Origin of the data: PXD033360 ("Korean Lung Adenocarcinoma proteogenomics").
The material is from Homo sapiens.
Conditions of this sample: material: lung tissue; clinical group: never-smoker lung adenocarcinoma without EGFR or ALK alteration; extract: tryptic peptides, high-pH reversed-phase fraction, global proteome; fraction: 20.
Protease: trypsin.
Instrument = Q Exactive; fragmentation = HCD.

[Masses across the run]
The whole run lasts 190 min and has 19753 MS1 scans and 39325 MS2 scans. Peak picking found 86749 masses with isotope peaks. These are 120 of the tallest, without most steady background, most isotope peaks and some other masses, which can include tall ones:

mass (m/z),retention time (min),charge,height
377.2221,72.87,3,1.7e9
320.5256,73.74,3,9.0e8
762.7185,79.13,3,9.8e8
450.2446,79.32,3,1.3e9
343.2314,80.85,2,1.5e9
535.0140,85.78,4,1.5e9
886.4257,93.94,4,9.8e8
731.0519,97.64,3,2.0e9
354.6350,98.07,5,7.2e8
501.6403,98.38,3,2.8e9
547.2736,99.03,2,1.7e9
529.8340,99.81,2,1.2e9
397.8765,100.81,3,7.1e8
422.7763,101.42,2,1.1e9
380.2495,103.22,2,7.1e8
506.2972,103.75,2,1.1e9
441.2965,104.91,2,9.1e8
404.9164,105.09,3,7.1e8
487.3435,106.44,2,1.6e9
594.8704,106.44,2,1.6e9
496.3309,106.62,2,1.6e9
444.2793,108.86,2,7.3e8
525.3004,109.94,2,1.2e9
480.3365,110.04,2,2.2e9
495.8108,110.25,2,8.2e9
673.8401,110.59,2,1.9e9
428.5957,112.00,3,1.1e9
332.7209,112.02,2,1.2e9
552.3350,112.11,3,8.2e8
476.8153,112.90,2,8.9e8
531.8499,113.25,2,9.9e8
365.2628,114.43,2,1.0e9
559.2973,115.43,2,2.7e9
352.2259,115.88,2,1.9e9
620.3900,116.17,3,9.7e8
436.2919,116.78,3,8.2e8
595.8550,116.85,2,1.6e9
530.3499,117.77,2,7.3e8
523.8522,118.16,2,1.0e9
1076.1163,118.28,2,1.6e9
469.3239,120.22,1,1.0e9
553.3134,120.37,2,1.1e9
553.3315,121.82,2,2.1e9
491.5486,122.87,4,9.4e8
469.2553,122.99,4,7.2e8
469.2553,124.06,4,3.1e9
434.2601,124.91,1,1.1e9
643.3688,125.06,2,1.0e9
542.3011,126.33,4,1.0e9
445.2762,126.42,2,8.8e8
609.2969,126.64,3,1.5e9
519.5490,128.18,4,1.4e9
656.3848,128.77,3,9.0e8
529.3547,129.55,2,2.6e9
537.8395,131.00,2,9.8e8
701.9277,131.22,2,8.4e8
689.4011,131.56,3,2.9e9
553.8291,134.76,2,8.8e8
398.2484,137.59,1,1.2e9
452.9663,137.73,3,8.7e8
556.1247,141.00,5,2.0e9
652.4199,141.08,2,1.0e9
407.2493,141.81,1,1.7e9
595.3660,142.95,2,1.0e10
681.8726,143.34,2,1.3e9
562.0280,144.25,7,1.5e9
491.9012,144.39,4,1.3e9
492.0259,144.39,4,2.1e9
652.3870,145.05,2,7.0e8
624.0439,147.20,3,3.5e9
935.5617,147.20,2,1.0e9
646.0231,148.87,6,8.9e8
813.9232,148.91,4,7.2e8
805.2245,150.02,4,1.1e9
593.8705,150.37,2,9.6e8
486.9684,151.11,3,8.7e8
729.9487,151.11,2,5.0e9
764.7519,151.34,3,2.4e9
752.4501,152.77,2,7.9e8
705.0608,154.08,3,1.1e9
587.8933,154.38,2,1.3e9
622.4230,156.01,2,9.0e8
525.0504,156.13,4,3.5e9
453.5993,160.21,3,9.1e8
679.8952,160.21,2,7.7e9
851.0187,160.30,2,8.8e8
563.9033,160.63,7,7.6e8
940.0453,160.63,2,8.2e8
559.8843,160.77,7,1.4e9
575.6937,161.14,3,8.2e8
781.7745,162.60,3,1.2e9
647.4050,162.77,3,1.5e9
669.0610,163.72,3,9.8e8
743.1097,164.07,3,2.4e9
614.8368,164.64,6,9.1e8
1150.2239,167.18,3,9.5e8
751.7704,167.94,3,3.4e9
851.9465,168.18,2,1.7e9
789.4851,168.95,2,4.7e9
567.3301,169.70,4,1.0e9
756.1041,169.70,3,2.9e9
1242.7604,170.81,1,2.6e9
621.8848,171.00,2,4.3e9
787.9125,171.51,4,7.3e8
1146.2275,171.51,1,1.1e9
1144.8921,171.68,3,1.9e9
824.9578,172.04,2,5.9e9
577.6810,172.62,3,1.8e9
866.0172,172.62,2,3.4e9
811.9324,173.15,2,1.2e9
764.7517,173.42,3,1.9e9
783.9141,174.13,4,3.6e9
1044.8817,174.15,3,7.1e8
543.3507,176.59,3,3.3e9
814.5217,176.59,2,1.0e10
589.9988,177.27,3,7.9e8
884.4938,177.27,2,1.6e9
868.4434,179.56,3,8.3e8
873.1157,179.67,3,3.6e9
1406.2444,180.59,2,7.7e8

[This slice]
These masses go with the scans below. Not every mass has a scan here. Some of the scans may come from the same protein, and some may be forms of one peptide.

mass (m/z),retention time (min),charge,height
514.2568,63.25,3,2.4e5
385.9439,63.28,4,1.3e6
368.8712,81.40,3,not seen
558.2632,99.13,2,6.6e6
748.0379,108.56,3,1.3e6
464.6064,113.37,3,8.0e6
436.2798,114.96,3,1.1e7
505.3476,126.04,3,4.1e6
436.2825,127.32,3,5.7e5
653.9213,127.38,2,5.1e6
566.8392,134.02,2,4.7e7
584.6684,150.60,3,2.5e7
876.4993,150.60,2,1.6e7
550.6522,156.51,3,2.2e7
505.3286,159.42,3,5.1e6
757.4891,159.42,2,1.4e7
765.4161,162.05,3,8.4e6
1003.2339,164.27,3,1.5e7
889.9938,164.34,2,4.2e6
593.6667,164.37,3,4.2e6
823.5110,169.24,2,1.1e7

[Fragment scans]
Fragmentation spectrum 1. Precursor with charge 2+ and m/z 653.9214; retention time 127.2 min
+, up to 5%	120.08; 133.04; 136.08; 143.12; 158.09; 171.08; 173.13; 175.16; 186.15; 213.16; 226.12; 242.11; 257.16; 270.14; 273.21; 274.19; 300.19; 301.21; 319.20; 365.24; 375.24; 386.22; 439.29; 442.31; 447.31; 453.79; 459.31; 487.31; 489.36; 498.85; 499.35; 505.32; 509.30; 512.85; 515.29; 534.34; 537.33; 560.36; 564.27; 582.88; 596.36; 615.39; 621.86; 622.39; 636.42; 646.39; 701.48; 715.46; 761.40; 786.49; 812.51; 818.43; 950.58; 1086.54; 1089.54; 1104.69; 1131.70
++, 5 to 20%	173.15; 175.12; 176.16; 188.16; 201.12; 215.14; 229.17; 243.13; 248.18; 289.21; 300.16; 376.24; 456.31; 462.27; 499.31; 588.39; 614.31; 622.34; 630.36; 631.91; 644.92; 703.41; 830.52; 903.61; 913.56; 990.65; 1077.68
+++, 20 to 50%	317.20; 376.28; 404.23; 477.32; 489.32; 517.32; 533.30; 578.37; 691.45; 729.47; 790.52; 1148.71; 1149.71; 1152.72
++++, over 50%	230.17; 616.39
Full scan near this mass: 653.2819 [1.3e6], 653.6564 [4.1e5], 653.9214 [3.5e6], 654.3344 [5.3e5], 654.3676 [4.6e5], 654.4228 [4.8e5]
Peak labels:
int(SL-CO)	173.13
int(SL)	201.12
int(LV)	213.16
int(IT)	215.14
whole tag	230.17
a1	289.21
int(SLV)	300.19
b1	317.20
a2	376.24
y1	376.28
b2-H2O	386.22
b2	404.23
y2-H2O	459.31
y2	477.32
y7-NH3(2+)	487.31
a3	489.32
b3-H2O	499.31
b3	517.32
y3-H2O	560.36
y3	578.37
a4	588.39
b4	616.39
precursor-H2O(2+)	644.92
y4	691.45
a5	701.48
b5	729.47
y5	790.52
b6-H2O	812.51
b6	830.52
y6	903.61
b7-H2O	913.56
y7	990.65
Proposed peptides:
1) [TMT6plex]-SSLVITTK[TMT6plex] (prob. 0.99)

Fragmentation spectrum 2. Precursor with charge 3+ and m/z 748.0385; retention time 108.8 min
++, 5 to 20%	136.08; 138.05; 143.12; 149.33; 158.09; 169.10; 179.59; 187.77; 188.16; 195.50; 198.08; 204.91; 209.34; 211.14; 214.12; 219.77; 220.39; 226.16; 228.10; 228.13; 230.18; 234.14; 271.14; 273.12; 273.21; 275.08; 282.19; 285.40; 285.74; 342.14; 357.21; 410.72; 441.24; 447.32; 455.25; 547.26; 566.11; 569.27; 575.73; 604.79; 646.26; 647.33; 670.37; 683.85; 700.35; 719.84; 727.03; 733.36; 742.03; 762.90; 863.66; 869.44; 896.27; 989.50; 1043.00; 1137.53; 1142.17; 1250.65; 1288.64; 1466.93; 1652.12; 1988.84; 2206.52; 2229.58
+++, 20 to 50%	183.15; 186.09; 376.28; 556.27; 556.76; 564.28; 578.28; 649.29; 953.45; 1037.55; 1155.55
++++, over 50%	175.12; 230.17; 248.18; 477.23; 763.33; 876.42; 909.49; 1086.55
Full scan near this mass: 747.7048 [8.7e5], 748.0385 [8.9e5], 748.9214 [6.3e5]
Peak labels: no assignments
Proposed peptides: no confident match

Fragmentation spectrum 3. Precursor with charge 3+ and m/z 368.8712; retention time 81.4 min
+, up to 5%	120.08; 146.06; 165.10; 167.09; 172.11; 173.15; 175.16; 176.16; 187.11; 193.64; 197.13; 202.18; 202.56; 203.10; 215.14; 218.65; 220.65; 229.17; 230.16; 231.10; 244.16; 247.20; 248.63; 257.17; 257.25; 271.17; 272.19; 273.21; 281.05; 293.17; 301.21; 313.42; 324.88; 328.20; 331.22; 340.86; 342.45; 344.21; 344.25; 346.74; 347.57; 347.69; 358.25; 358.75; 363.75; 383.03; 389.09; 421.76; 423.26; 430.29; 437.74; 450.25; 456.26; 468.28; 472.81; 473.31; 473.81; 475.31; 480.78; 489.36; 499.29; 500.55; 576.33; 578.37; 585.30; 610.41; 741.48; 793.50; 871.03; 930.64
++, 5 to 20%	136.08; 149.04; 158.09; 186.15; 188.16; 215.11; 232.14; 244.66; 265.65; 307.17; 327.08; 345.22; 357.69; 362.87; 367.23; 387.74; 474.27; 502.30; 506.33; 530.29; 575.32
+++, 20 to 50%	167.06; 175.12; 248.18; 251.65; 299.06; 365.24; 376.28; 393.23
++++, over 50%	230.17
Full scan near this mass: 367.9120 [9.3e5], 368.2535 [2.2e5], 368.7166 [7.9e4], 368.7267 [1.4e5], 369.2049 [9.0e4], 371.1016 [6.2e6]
Peak labels:
imm Y	136.08
y1-NH3	158.09
y1	175.12
y2-NH3	215.11
whole tag	230.17
y2	232.14
b2(2+)	265.65
b3-H2O(2+)	307.17
y3-NH3	328.20
y3	345.22
y6-H2O(2+)	347.69
precursor-H2O(3+)	362.87
a1	365.24
b1	393.23
y4-H2O	456.26
y4	474.27
a2	502.30
b2	530.29
y5	575.32
Proposed peptides:
1) [TMT6plex]-YHTELGR (prob. 0.98)

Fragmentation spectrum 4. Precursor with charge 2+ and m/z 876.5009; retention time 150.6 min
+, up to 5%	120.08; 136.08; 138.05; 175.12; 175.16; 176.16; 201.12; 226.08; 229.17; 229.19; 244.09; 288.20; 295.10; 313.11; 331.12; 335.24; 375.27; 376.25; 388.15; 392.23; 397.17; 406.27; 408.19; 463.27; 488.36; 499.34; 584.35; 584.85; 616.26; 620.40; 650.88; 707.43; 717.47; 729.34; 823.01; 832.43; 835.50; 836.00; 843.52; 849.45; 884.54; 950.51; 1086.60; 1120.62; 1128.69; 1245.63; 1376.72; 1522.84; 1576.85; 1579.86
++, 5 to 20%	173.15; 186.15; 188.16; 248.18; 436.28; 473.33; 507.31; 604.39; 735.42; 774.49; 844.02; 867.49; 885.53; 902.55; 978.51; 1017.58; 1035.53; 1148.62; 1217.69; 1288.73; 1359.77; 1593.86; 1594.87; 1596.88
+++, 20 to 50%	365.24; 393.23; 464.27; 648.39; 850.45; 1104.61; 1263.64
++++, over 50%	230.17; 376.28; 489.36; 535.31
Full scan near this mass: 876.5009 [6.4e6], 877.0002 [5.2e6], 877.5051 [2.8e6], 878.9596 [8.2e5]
Peak labels:
imm Y	136.08
int(LS)	201.12
whole tag	230.17
int(DQ)	244.09
int(SDQ-H2O)	313.11
int(SDQ)	331.12
a1	365.24
y1	376.28
int(SDQG)	388.15
b1	393.23
a2	436.28
b2	464.27
y2	489.36
a3	507.31
b3	535.31
y3	604.39
a4	620.40
b4	648.39
a5	707.43
y4	717.47
b5	735.42
y5	774.49
b6-H2O	832.43
b6	850.45
y6-H2O	884.54
y6-NH3	885.53
y6	902.55
a7	950.51
b7	978.51
y7	1017.58
b8	1035.53
y8-H2O	1086.60
y8	1104.61
a9	1120.62
b9	1148.62
y9	1217.69
b10-H2O	1245.63
b10	1263.64
y10	1288.73
y11	1359.77
b11	1376.72
Proposed peptides:
1) [TMT6plex]-YAALSDQGLDIK[TMT6plex] (prob. 0.99)

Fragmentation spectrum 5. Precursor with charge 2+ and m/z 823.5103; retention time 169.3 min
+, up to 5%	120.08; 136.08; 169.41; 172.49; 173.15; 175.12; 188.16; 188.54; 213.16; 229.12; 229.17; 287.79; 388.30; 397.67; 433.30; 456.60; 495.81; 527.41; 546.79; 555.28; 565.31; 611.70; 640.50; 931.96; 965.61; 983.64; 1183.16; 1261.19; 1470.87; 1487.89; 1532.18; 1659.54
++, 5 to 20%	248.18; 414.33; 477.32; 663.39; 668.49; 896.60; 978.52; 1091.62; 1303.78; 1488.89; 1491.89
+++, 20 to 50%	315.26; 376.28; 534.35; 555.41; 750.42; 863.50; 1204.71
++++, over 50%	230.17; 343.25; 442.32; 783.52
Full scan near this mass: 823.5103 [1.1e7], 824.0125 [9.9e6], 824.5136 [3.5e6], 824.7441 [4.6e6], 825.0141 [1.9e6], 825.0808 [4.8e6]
Peak labels:
int(VL)	213.16
int(LD)	229.12
whole tag	230.17
a1	315.26
b1	343.25
y1	376.28
a2	414.33
b2	442.32
y2	477.32
a3	527.41
y3	534.35
b3	555.41
a4	640.50
y4	663.39
b4	668.49
y5	750.42
b5	783.52
y6	863.50
b6	896.60
y7	978.52
b7	983.64
y8	1091.62
y9	1204.71
y10	1303.78
Proposed peptides:
1) [TMT6plex]-LVLLDLSEGTK[TMT6plex] (prob. 0.99)

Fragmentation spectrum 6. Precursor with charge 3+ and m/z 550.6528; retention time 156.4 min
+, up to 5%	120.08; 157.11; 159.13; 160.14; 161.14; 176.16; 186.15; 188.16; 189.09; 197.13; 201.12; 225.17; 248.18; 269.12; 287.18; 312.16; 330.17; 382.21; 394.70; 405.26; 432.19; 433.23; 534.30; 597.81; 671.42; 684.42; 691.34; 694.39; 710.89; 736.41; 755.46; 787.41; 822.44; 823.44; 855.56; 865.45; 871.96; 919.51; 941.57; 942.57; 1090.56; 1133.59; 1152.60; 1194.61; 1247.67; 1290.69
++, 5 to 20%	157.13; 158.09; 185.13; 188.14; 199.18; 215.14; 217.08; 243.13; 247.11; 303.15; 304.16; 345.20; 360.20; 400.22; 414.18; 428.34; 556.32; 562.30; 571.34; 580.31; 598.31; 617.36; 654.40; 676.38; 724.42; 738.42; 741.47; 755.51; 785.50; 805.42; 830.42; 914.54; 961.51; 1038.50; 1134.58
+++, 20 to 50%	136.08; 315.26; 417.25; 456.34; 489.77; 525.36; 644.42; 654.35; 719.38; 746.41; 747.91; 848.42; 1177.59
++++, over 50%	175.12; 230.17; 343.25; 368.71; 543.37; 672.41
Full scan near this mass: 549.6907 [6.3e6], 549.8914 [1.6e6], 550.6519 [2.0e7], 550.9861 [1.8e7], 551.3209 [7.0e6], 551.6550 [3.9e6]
Peak labels:
imm Y	136.08
y1-H2O	157.11
y1-NH3	158.09
y1	175.12
int(SE-CO)	189.09
int(IS)	201.12
int(EI-CO)	215.14
int(SE)	217.08
whole tag	230.17
int(EI)	243.13
y4(2+)	287.18
y2	304.16
int(ISE-H2O)	312.16
a1	315.26
int(ISE)	330.17
b1	343.25
y5-NH3(2+)	360.20
y5(2+)	368.71
y3-NH3	400.22
y3	417.25
a2	428.34
y6(2+)	433.23
b2	456.34
y7(2+)	489.77
b3-H2O	525.36
b3	543.37
y4-NH3	556.32
int(IEYR)	562.30
y9(2+)	597.81
b8(2+)	617.36
a4	644.42
y10(2+)	654.35
b4-H2O	654.40
b4	672.41
y5-NH3	719.38
y5	736.41
b10(2+)	738.42
b5	785.50
y6-NH3	848.42
y6	865.45
b6	914.54
y7-NH3	961.51
y8-NH3	1090.56
y9-NH3	1177.59
y9	1194.61
Proposed peptides:
1) [TMT6plex]-LISEIEYRLER (prob. 0.99)

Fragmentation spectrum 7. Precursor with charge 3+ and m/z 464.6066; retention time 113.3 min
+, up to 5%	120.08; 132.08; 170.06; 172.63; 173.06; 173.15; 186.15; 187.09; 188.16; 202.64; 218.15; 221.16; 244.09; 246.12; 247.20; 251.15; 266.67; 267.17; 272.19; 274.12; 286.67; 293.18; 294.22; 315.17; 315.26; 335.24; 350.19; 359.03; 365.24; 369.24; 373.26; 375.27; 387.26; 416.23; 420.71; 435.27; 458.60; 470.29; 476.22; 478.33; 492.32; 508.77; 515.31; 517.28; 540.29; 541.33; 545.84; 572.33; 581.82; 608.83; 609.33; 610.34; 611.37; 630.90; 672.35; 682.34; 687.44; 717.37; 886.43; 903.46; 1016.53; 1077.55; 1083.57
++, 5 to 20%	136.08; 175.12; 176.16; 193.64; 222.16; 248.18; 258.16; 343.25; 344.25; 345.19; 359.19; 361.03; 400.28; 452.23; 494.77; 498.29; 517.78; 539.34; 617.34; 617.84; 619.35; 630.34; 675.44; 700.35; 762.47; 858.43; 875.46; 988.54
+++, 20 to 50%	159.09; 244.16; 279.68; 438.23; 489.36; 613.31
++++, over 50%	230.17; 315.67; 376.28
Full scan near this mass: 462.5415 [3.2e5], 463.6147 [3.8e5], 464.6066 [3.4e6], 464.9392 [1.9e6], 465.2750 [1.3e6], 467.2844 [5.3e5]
Peak labels:
imm W	159.09
b1(2+)	193.64
whole tag	230.17
int(SW-CO)	246.12
b2(2+)	258.16
int(SW)	274.12
b3(2+)	315.67
b4-H2O(2+)	350.19
b4(2+)	359.19
y1	376.28
b5(2+)	452.23
precursor-H2O(3+)	458.60
y2	489.36
y6-H2O(2+)	494.77
b2-NH3	498.29
b6(2+)	508.77
b2	515.31
b3-NH3	613.31
b3	630.34
y3	675.44
b4-NH3	700.35
b4	717.37
y4	762.47
a5	875.46
b5-NH3	886.43
b5	903.46
a6	988.54
b6	1016.53
Proposed peptides:
1) [TMT6plex]-REDSWLK[TMT6plex] (prob. 0.98)

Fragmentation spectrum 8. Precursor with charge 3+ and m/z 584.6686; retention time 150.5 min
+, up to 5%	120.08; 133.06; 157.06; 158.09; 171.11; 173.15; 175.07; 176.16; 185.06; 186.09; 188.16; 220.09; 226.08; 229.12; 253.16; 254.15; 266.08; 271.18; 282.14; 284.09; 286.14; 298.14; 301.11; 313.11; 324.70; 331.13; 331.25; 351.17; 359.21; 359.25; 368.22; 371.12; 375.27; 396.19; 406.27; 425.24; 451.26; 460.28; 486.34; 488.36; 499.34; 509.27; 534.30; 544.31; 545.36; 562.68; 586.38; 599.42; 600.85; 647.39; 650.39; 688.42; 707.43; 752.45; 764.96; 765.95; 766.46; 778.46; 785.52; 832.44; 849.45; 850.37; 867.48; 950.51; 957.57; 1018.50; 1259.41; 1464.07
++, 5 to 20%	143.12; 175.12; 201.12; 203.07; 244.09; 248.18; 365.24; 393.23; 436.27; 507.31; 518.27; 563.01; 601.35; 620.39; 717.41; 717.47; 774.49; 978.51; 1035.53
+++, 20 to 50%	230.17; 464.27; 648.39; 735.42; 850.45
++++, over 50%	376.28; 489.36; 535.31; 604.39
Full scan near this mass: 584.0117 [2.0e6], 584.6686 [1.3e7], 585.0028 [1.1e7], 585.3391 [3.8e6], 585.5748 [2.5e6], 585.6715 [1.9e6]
Same neutral mass as scan 4, in a different charge state and at about the same time. Shared peaks include scan 4's b6, b7, b8, y1, y2, y3, y4 and y5.
Peak labels:
int(GL-CO)	143.12
int(QG-CO)	158.09
int(GL)	171.11
int(SD-CO)	175.07
int(SD-H2O)	185.06
int(QG)	186.09
int(LS)	201.12
int(SD)	203.07
int(LD)	229.12
whole tag	230.17
int(DQ)	244.09
int(GLD)	286.14
int(DQG)	301.11
int(SDQ-H2O)	313.11
int(SDQ)	331.13
y1-NH3	359.25
a1	365.24
y1	376.28
b1	393.23
a2	436.27
b2	464.27
y2	489.36
a3	507.31
b3	535.31
y3-H2O	586.38
y3	604.39
a4	620.39
b4	648.39
a5	707.43
b5-H2O	717.41
y4	717.47
b5	735.42
y5	774.49
b6-H2O	832.44
b6	850.45
a7	950.51
b7	978.51
b8-NH3	1018.50
b8	1035.53
Proposed peptides:
1) [TMT6plex]-YAALSDQGLDIK[TMT6plex] (prob. 0.99)

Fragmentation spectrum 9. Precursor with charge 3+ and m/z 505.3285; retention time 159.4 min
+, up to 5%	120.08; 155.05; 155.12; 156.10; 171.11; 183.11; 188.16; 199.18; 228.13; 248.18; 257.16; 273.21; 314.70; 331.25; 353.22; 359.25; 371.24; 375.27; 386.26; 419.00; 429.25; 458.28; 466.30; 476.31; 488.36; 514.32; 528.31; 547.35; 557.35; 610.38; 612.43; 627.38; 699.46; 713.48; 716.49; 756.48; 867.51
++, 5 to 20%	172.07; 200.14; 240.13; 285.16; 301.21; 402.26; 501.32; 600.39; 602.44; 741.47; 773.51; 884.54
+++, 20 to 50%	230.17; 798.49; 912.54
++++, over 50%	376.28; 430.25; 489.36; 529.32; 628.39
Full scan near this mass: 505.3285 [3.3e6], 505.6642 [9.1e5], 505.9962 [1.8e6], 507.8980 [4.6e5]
Peak labels:
int(LG)	171.11
int(GN)	172.07
int(NI-CO)	200.14
int(NI)	228.13
whole tag	230.17
a1	273.21
int(LGN)	285.16
b1	301.21
y1-NH3	359.25
y1	376.28
a2	402.26
b2	430.25
y2	489.36
a3	501.32
b3	529.32
a4	600.39
y3	602.44
b4-H2O	610.38
b4	628.39
y4-NH3	699.46
a5	713.48
y4	716.49
b5	741.47
y5-NH3	756.48
y5	773.51
b6	798.49
a7	884.54
b7	912.54
Proposed peptides:
1) [TMT6plex]-AEVVLGNIIK[TMT6plex] (prob. 0.99)

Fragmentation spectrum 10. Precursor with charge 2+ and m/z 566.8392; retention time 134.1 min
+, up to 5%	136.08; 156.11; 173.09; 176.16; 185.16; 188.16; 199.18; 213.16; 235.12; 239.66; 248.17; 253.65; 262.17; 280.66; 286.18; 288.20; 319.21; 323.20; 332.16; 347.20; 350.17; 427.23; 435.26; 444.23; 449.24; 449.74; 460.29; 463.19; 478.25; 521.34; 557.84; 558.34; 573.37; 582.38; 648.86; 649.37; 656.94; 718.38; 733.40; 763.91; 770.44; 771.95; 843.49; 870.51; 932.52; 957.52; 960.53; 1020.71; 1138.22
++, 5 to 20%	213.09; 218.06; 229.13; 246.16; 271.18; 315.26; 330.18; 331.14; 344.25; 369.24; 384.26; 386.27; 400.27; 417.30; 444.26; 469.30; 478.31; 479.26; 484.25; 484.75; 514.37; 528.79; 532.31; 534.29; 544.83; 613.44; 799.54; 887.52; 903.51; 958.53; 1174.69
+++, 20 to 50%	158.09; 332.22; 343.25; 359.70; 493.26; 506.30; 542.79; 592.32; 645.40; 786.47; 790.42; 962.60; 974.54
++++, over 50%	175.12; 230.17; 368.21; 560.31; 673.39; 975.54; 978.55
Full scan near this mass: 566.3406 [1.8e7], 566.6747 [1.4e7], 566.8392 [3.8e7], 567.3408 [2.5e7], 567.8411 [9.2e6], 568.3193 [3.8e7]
Peak labels:
y1-NH3	158.09
y1	175.12
y2-NH3	229.13
whole tag	230.17
y2	246.16
int(ITA)	286.18
a1	315.26
y3-NH3	330.18
int(GC[Carbamidomethyl]I)	331.14
b1	343.25
y3	347.20
b2	400.27
int(GC[Carbamidomethyl]II)	444.23
y4	460.29
a3	532.31
precursor-H2O(2+)	557.84
precursor-H2O(2+) iso1	558.34
b3	560.31
y5	573.37
a4	645.40
b4	673.39
y6	733.40
b5	786.47
y7	790.42
b6	887.52
Proposed peptides:
1) [TMT6plex]-IGC[Carbamidomethyl]IITAR (prob. 0.99)

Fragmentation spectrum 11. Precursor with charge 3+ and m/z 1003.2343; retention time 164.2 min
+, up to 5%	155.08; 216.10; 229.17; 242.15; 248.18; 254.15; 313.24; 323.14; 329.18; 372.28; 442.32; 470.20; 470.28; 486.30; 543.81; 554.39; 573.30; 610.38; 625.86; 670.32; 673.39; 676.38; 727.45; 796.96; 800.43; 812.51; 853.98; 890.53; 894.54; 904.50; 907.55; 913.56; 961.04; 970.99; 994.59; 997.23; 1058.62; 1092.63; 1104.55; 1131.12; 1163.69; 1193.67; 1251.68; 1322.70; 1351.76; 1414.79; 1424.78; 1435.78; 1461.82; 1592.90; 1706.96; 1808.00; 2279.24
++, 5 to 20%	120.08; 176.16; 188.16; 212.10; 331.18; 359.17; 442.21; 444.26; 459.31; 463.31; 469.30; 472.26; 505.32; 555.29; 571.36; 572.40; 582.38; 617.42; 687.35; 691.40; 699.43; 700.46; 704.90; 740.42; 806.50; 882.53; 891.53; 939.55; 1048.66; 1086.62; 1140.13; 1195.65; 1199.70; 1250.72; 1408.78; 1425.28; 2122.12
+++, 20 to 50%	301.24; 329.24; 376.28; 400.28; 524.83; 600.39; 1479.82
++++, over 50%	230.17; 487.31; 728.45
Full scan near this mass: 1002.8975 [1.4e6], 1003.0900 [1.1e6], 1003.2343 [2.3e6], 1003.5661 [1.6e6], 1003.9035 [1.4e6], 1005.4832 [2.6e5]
Peak labels:
imm F	120.08
int(PG)	155.08
int(PGG)	212.10
int(TN)	216.10
whole tag	230.17
int(IQ)	242.15
a1	301.24
int(SIQ)	329.18
b1	329.24
int(PGGF)	359.17
a2	372.28
y1	376.28
b2	400.28
a3	459.31
b3-H2O	469.30
int(PGGFL)	472.26
b3	487.31
y2	505.32
y4(2+)	524.83
a4	572.40
int(PGGFLT)	573.30
b4-H2O	582.38
b4	600.39
y6(2+)	625.86
y3-H2O	673.39
y7(2+)	676.38
y3	691.40
a5	700.46
y8(2+)	704.90
b5	728.45
y9(2+)	740.42
y10(2+)	796.96
y11(2+)	853.98
b7	882.53
y12(2+)	904.50
b8	939.55
y13(2+)	961.04
precursor-NH3(3+)	997.23
y4	1048.66
a9	1058.62
b9	1086.62
y17-H2O(2+)	1131.12
y17(2+)	1140.13
y5	1163.69
y18-NH3(2+)	1195.65
b10	1199.70
y6	1250.72
y7	1351.76
y8	1408.78
b12	1414.79
y9-H2O	1461.82
y9	1479.82
y10	1592.90
y11	1706.96
y12	1808.00
y17	2279.24
Proposed peptides:
1) [TMT6plex]-VASIQPGGFLTNIAGTSDK[TMT6plex]WEK[TMT6plex] picked at isotope +1 (prob. 0.99)

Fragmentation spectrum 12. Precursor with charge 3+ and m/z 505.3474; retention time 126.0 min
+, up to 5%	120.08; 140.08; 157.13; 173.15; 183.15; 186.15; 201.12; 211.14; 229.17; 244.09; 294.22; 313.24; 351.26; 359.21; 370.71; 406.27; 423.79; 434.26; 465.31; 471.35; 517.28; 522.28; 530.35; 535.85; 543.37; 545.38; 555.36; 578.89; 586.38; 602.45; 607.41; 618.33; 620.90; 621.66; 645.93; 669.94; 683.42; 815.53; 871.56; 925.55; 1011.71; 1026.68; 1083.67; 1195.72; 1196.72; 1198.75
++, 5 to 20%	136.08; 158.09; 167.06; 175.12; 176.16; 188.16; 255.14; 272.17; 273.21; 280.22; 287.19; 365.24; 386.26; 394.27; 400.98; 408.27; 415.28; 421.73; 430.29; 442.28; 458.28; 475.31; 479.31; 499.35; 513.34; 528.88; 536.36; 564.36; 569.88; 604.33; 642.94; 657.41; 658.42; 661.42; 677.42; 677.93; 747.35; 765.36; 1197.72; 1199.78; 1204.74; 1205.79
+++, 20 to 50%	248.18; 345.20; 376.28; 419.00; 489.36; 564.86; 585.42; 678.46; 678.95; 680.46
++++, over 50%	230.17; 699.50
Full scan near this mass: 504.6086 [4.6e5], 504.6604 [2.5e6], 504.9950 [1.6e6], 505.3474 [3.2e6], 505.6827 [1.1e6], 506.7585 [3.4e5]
Peak labels:
whole tag	230.17
b1	345.20
y1	376.28
b3(2+)	408.27
a2	430.29
b2	458.28
y2-H2O	471.35
y2	489.36
precursor-H2O(3+)	499.35
b5(2+)	513.34
y5(2+)	528.88
b6(2+)	569.88
y6(2+)	585.42
y3	602.45
y4	699.50
b3	815.53
Proposed peptides:
1) [TMT6plex]-DIK[TMT6plex]PIIK[TMT6plex] (prob. 0.90)
2) [TMT6plex]-DIK[TMT6plex]PLLK[TMT6plex] (prob. 0.05)
Mass alone cannot separate the I and L versions.

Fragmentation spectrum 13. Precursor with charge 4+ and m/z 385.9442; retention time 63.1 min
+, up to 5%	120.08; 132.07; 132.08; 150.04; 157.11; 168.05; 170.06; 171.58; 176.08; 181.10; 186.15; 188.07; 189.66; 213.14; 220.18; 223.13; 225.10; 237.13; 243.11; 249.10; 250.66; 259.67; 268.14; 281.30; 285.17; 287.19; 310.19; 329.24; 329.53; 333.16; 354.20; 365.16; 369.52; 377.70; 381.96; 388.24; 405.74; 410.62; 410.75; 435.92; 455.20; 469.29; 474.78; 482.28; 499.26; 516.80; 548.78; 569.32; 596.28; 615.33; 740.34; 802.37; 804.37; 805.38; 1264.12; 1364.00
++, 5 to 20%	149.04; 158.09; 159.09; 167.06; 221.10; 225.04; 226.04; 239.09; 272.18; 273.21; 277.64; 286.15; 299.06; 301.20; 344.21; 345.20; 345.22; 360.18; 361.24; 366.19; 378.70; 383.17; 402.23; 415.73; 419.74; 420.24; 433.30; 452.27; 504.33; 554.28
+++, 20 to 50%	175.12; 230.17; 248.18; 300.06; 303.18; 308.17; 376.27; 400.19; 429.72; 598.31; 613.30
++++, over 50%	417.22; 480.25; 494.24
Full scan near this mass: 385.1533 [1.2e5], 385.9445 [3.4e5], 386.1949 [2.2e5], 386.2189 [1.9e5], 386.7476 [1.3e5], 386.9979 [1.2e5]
Peak labels:
y1-H2O	157.11
y1-NH3	158.09
imm W	159.09
y1	175.12
whole tag	230.17
b3(2+)	250.66
y4(2+)	277.64
y2-H2O	285.17
y2-NH3	286.15
b1	287.19
y2	303.18
b4(2+)	308.17
y5-H2O(2+)	333.16
b2	344.21
y3-NH3	400.19
y3	417.22
b6(2+)	429.72
y7-NH3(2+)	455.20
b7(2+)	494.24
y4	554.28
b4-NH3	598.31
y6	740.34
Proposed peptides:
1) [TMT6plex]-GGRDWGEHNQR (prob. 0.99)

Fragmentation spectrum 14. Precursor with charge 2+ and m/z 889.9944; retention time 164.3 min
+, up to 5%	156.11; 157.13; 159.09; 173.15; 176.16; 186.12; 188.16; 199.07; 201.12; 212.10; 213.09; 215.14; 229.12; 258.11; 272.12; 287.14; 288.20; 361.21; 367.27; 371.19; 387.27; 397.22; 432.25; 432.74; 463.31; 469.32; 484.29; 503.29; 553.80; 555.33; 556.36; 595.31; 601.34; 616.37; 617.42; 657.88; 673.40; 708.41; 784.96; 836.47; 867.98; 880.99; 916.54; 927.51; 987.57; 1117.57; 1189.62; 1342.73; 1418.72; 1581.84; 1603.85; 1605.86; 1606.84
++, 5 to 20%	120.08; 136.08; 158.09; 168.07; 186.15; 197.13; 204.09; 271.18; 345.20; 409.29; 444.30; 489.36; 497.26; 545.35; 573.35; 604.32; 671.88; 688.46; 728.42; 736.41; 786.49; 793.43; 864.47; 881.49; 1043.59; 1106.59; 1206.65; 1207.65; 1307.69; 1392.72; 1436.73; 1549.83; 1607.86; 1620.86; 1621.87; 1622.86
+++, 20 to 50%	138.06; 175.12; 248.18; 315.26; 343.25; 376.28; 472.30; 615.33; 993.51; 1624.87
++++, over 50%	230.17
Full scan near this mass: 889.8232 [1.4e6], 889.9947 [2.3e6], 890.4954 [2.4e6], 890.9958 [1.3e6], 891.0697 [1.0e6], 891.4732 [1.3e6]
Peak labels:
imm Y	136.08
y1-NH3	158.09
y1	175.12
int(LT-H2O)	197.13
int(LT)	215.14
whole tag	230.17
int(GAE)	258.11
y2-NH3	271.18
int(TAN)	287.14
y2	288.20
a1	315.26
b1	343.25
int(GAEL)	371.19
y3	387.27
a2	444.30
b2	472.30
y4-NH3	484.29
a3	545.35
b3-H2O	555.33
b3	573.35
y11-NH3(2+)	595.31
y6	673.40
a4	708.41
b4	736.41
y7	786.49
b5	793.43
a6	836.47
b6	864.47
precursor-H2O(2+)	880.99
b7	993.51
y10	1043.59
b8	1106.59
b9-H2O	1189.62
y11	1206.65
b9	1207.65
y12	1307.69
b11	1392.72
y13-H2O	1418.72
y13	1436.73
Proposed peptides:
1) [TMT6plex]-LETYGAELTANVLR (prob. 0.99)

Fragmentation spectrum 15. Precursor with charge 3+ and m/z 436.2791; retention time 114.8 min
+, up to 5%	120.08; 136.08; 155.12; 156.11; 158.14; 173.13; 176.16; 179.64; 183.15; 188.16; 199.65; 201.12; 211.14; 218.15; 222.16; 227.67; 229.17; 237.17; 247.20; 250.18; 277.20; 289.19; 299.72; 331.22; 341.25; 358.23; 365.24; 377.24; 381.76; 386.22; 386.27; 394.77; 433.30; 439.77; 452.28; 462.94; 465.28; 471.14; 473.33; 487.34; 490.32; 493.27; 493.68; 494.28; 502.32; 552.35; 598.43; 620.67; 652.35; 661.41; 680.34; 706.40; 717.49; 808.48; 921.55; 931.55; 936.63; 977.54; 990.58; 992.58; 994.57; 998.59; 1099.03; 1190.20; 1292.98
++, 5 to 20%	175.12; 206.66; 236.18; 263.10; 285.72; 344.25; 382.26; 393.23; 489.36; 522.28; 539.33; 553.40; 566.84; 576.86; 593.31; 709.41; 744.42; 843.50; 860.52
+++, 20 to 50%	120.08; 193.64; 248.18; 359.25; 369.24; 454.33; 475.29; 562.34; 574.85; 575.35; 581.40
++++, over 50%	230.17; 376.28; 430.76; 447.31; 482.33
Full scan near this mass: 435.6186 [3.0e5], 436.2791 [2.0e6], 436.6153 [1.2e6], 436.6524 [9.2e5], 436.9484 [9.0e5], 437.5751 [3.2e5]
Peak labels:
imm F	120.08
b1(2+)	193.64
whole tag	230.17
b2(2+)	250.18
int(FD)	263.10
b3(2+)	299.72
y1-NH3	359.25
y1	376.28
b1	386.27
b5(2+)	430.76
y2	447.31
y6-H2O(2+)	452.28
b2-NH3	482.33
y3	562.34
b3-NH3	581.40
b3	598.43
y4	709.41
y5	808.48
b5-NH3	843.50
b5	860.52
y6	921.55
b6	931.55
Proposed peptides:
1) [TMT6plex]-RIVFDAK[TMT6plex] (prob. 0.99)

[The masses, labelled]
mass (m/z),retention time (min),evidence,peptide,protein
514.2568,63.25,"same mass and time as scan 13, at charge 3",[TMT6plex]-GGRDWGEHNQR,SAFB2
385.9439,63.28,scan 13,[TMT6plex]-GGRDWGEHNQR,SAFB2
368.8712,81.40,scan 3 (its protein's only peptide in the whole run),[TMT6plex]-YHTELGR,HELZ2 (rests on one peptide)
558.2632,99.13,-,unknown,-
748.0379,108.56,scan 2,unknown,-
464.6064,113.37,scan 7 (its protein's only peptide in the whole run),[TMT6plex]-REDSWLK[TMT6plex],NIPSNAP2 (rests on one peptide)
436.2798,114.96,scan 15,[TMT6plex]-RIVFDAK[TMT6plex],TMX3
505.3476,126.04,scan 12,[TMT6plex]-DIK[TMT6plex]PIIK[TMT6plex],SAFB2 (or a close relative)
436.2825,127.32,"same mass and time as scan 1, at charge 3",[TMT6plex]-SSLVITTK[TMT6plex],KCNAB2 (or a close relative)
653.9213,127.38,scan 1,[TMT6plex]-SSLVITTK[TMT6plex],KCNAB2 (or a close relative)
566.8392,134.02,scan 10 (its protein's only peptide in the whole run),[TMT6plex]-IGC[Carbamidomethyl]IITAR,AIMP1 (rests on one peptide)
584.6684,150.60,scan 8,[TMT6plex]-YAALSDQGLDIK[TMT6plex],PALLD
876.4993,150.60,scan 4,[TMT6plex]-YAALSDQGLDIK[TMT6plex],PALLD
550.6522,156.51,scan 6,[TMT6plex]-LISEIEYRLER,PALLD
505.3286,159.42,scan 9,[TMT6plex]-AEVVLGNIIK[TMT6plex],KCNAB2
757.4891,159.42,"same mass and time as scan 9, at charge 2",[TMT6plex]-AEVVLGNIIK[TMT6plex],KCNAB2
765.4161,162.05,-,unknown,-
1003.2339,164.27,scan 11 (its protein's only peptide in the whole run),[TMT6plex]-VASIQPGGFLTNIAGTSDK[TMT6plex]WEK[TMT6plex] picked at isotope +1,HSD17B2 (rests on one peptide)
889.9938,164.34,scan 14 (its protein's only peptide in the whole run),[TMT6plex]-LETYGAELTANVLR,PYCARD (rests on one peptide)
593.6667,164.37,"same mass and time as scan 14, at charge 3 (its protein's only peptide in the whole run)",[TMT6plex]-LETYGAELTANVLR,PYCARD (rests on one peptide)
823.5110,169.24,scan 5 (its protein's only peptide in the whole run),[TMT6plex]-LVLLDLSEGTK[TMT6plex],UEVLD (rests on one peptide)

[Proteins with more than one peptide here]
- Scans 1 and 9: 2 peptides of Voltage-gated potassium channel subunit beta-2 (KCNAB2, Q13303). These scans cover residues 95-104 and 111-118 of its 367 residues. 1 of the peptides could also come from a close relative.
- Scans 4, 6 and 8: 2 peptides of Palladin (PALLD, Q8WX93). These scans cover residues 968-978 and 1348-1359 of its 1383 residues.
- Scans 12 and 13: 2 peptides of Scaffold attachment factor B2 (SAFB2, Q14151). These scans cover residues 389-395 and 843-853 of its 953 residues. 1 of the peptides could also come from a close relative.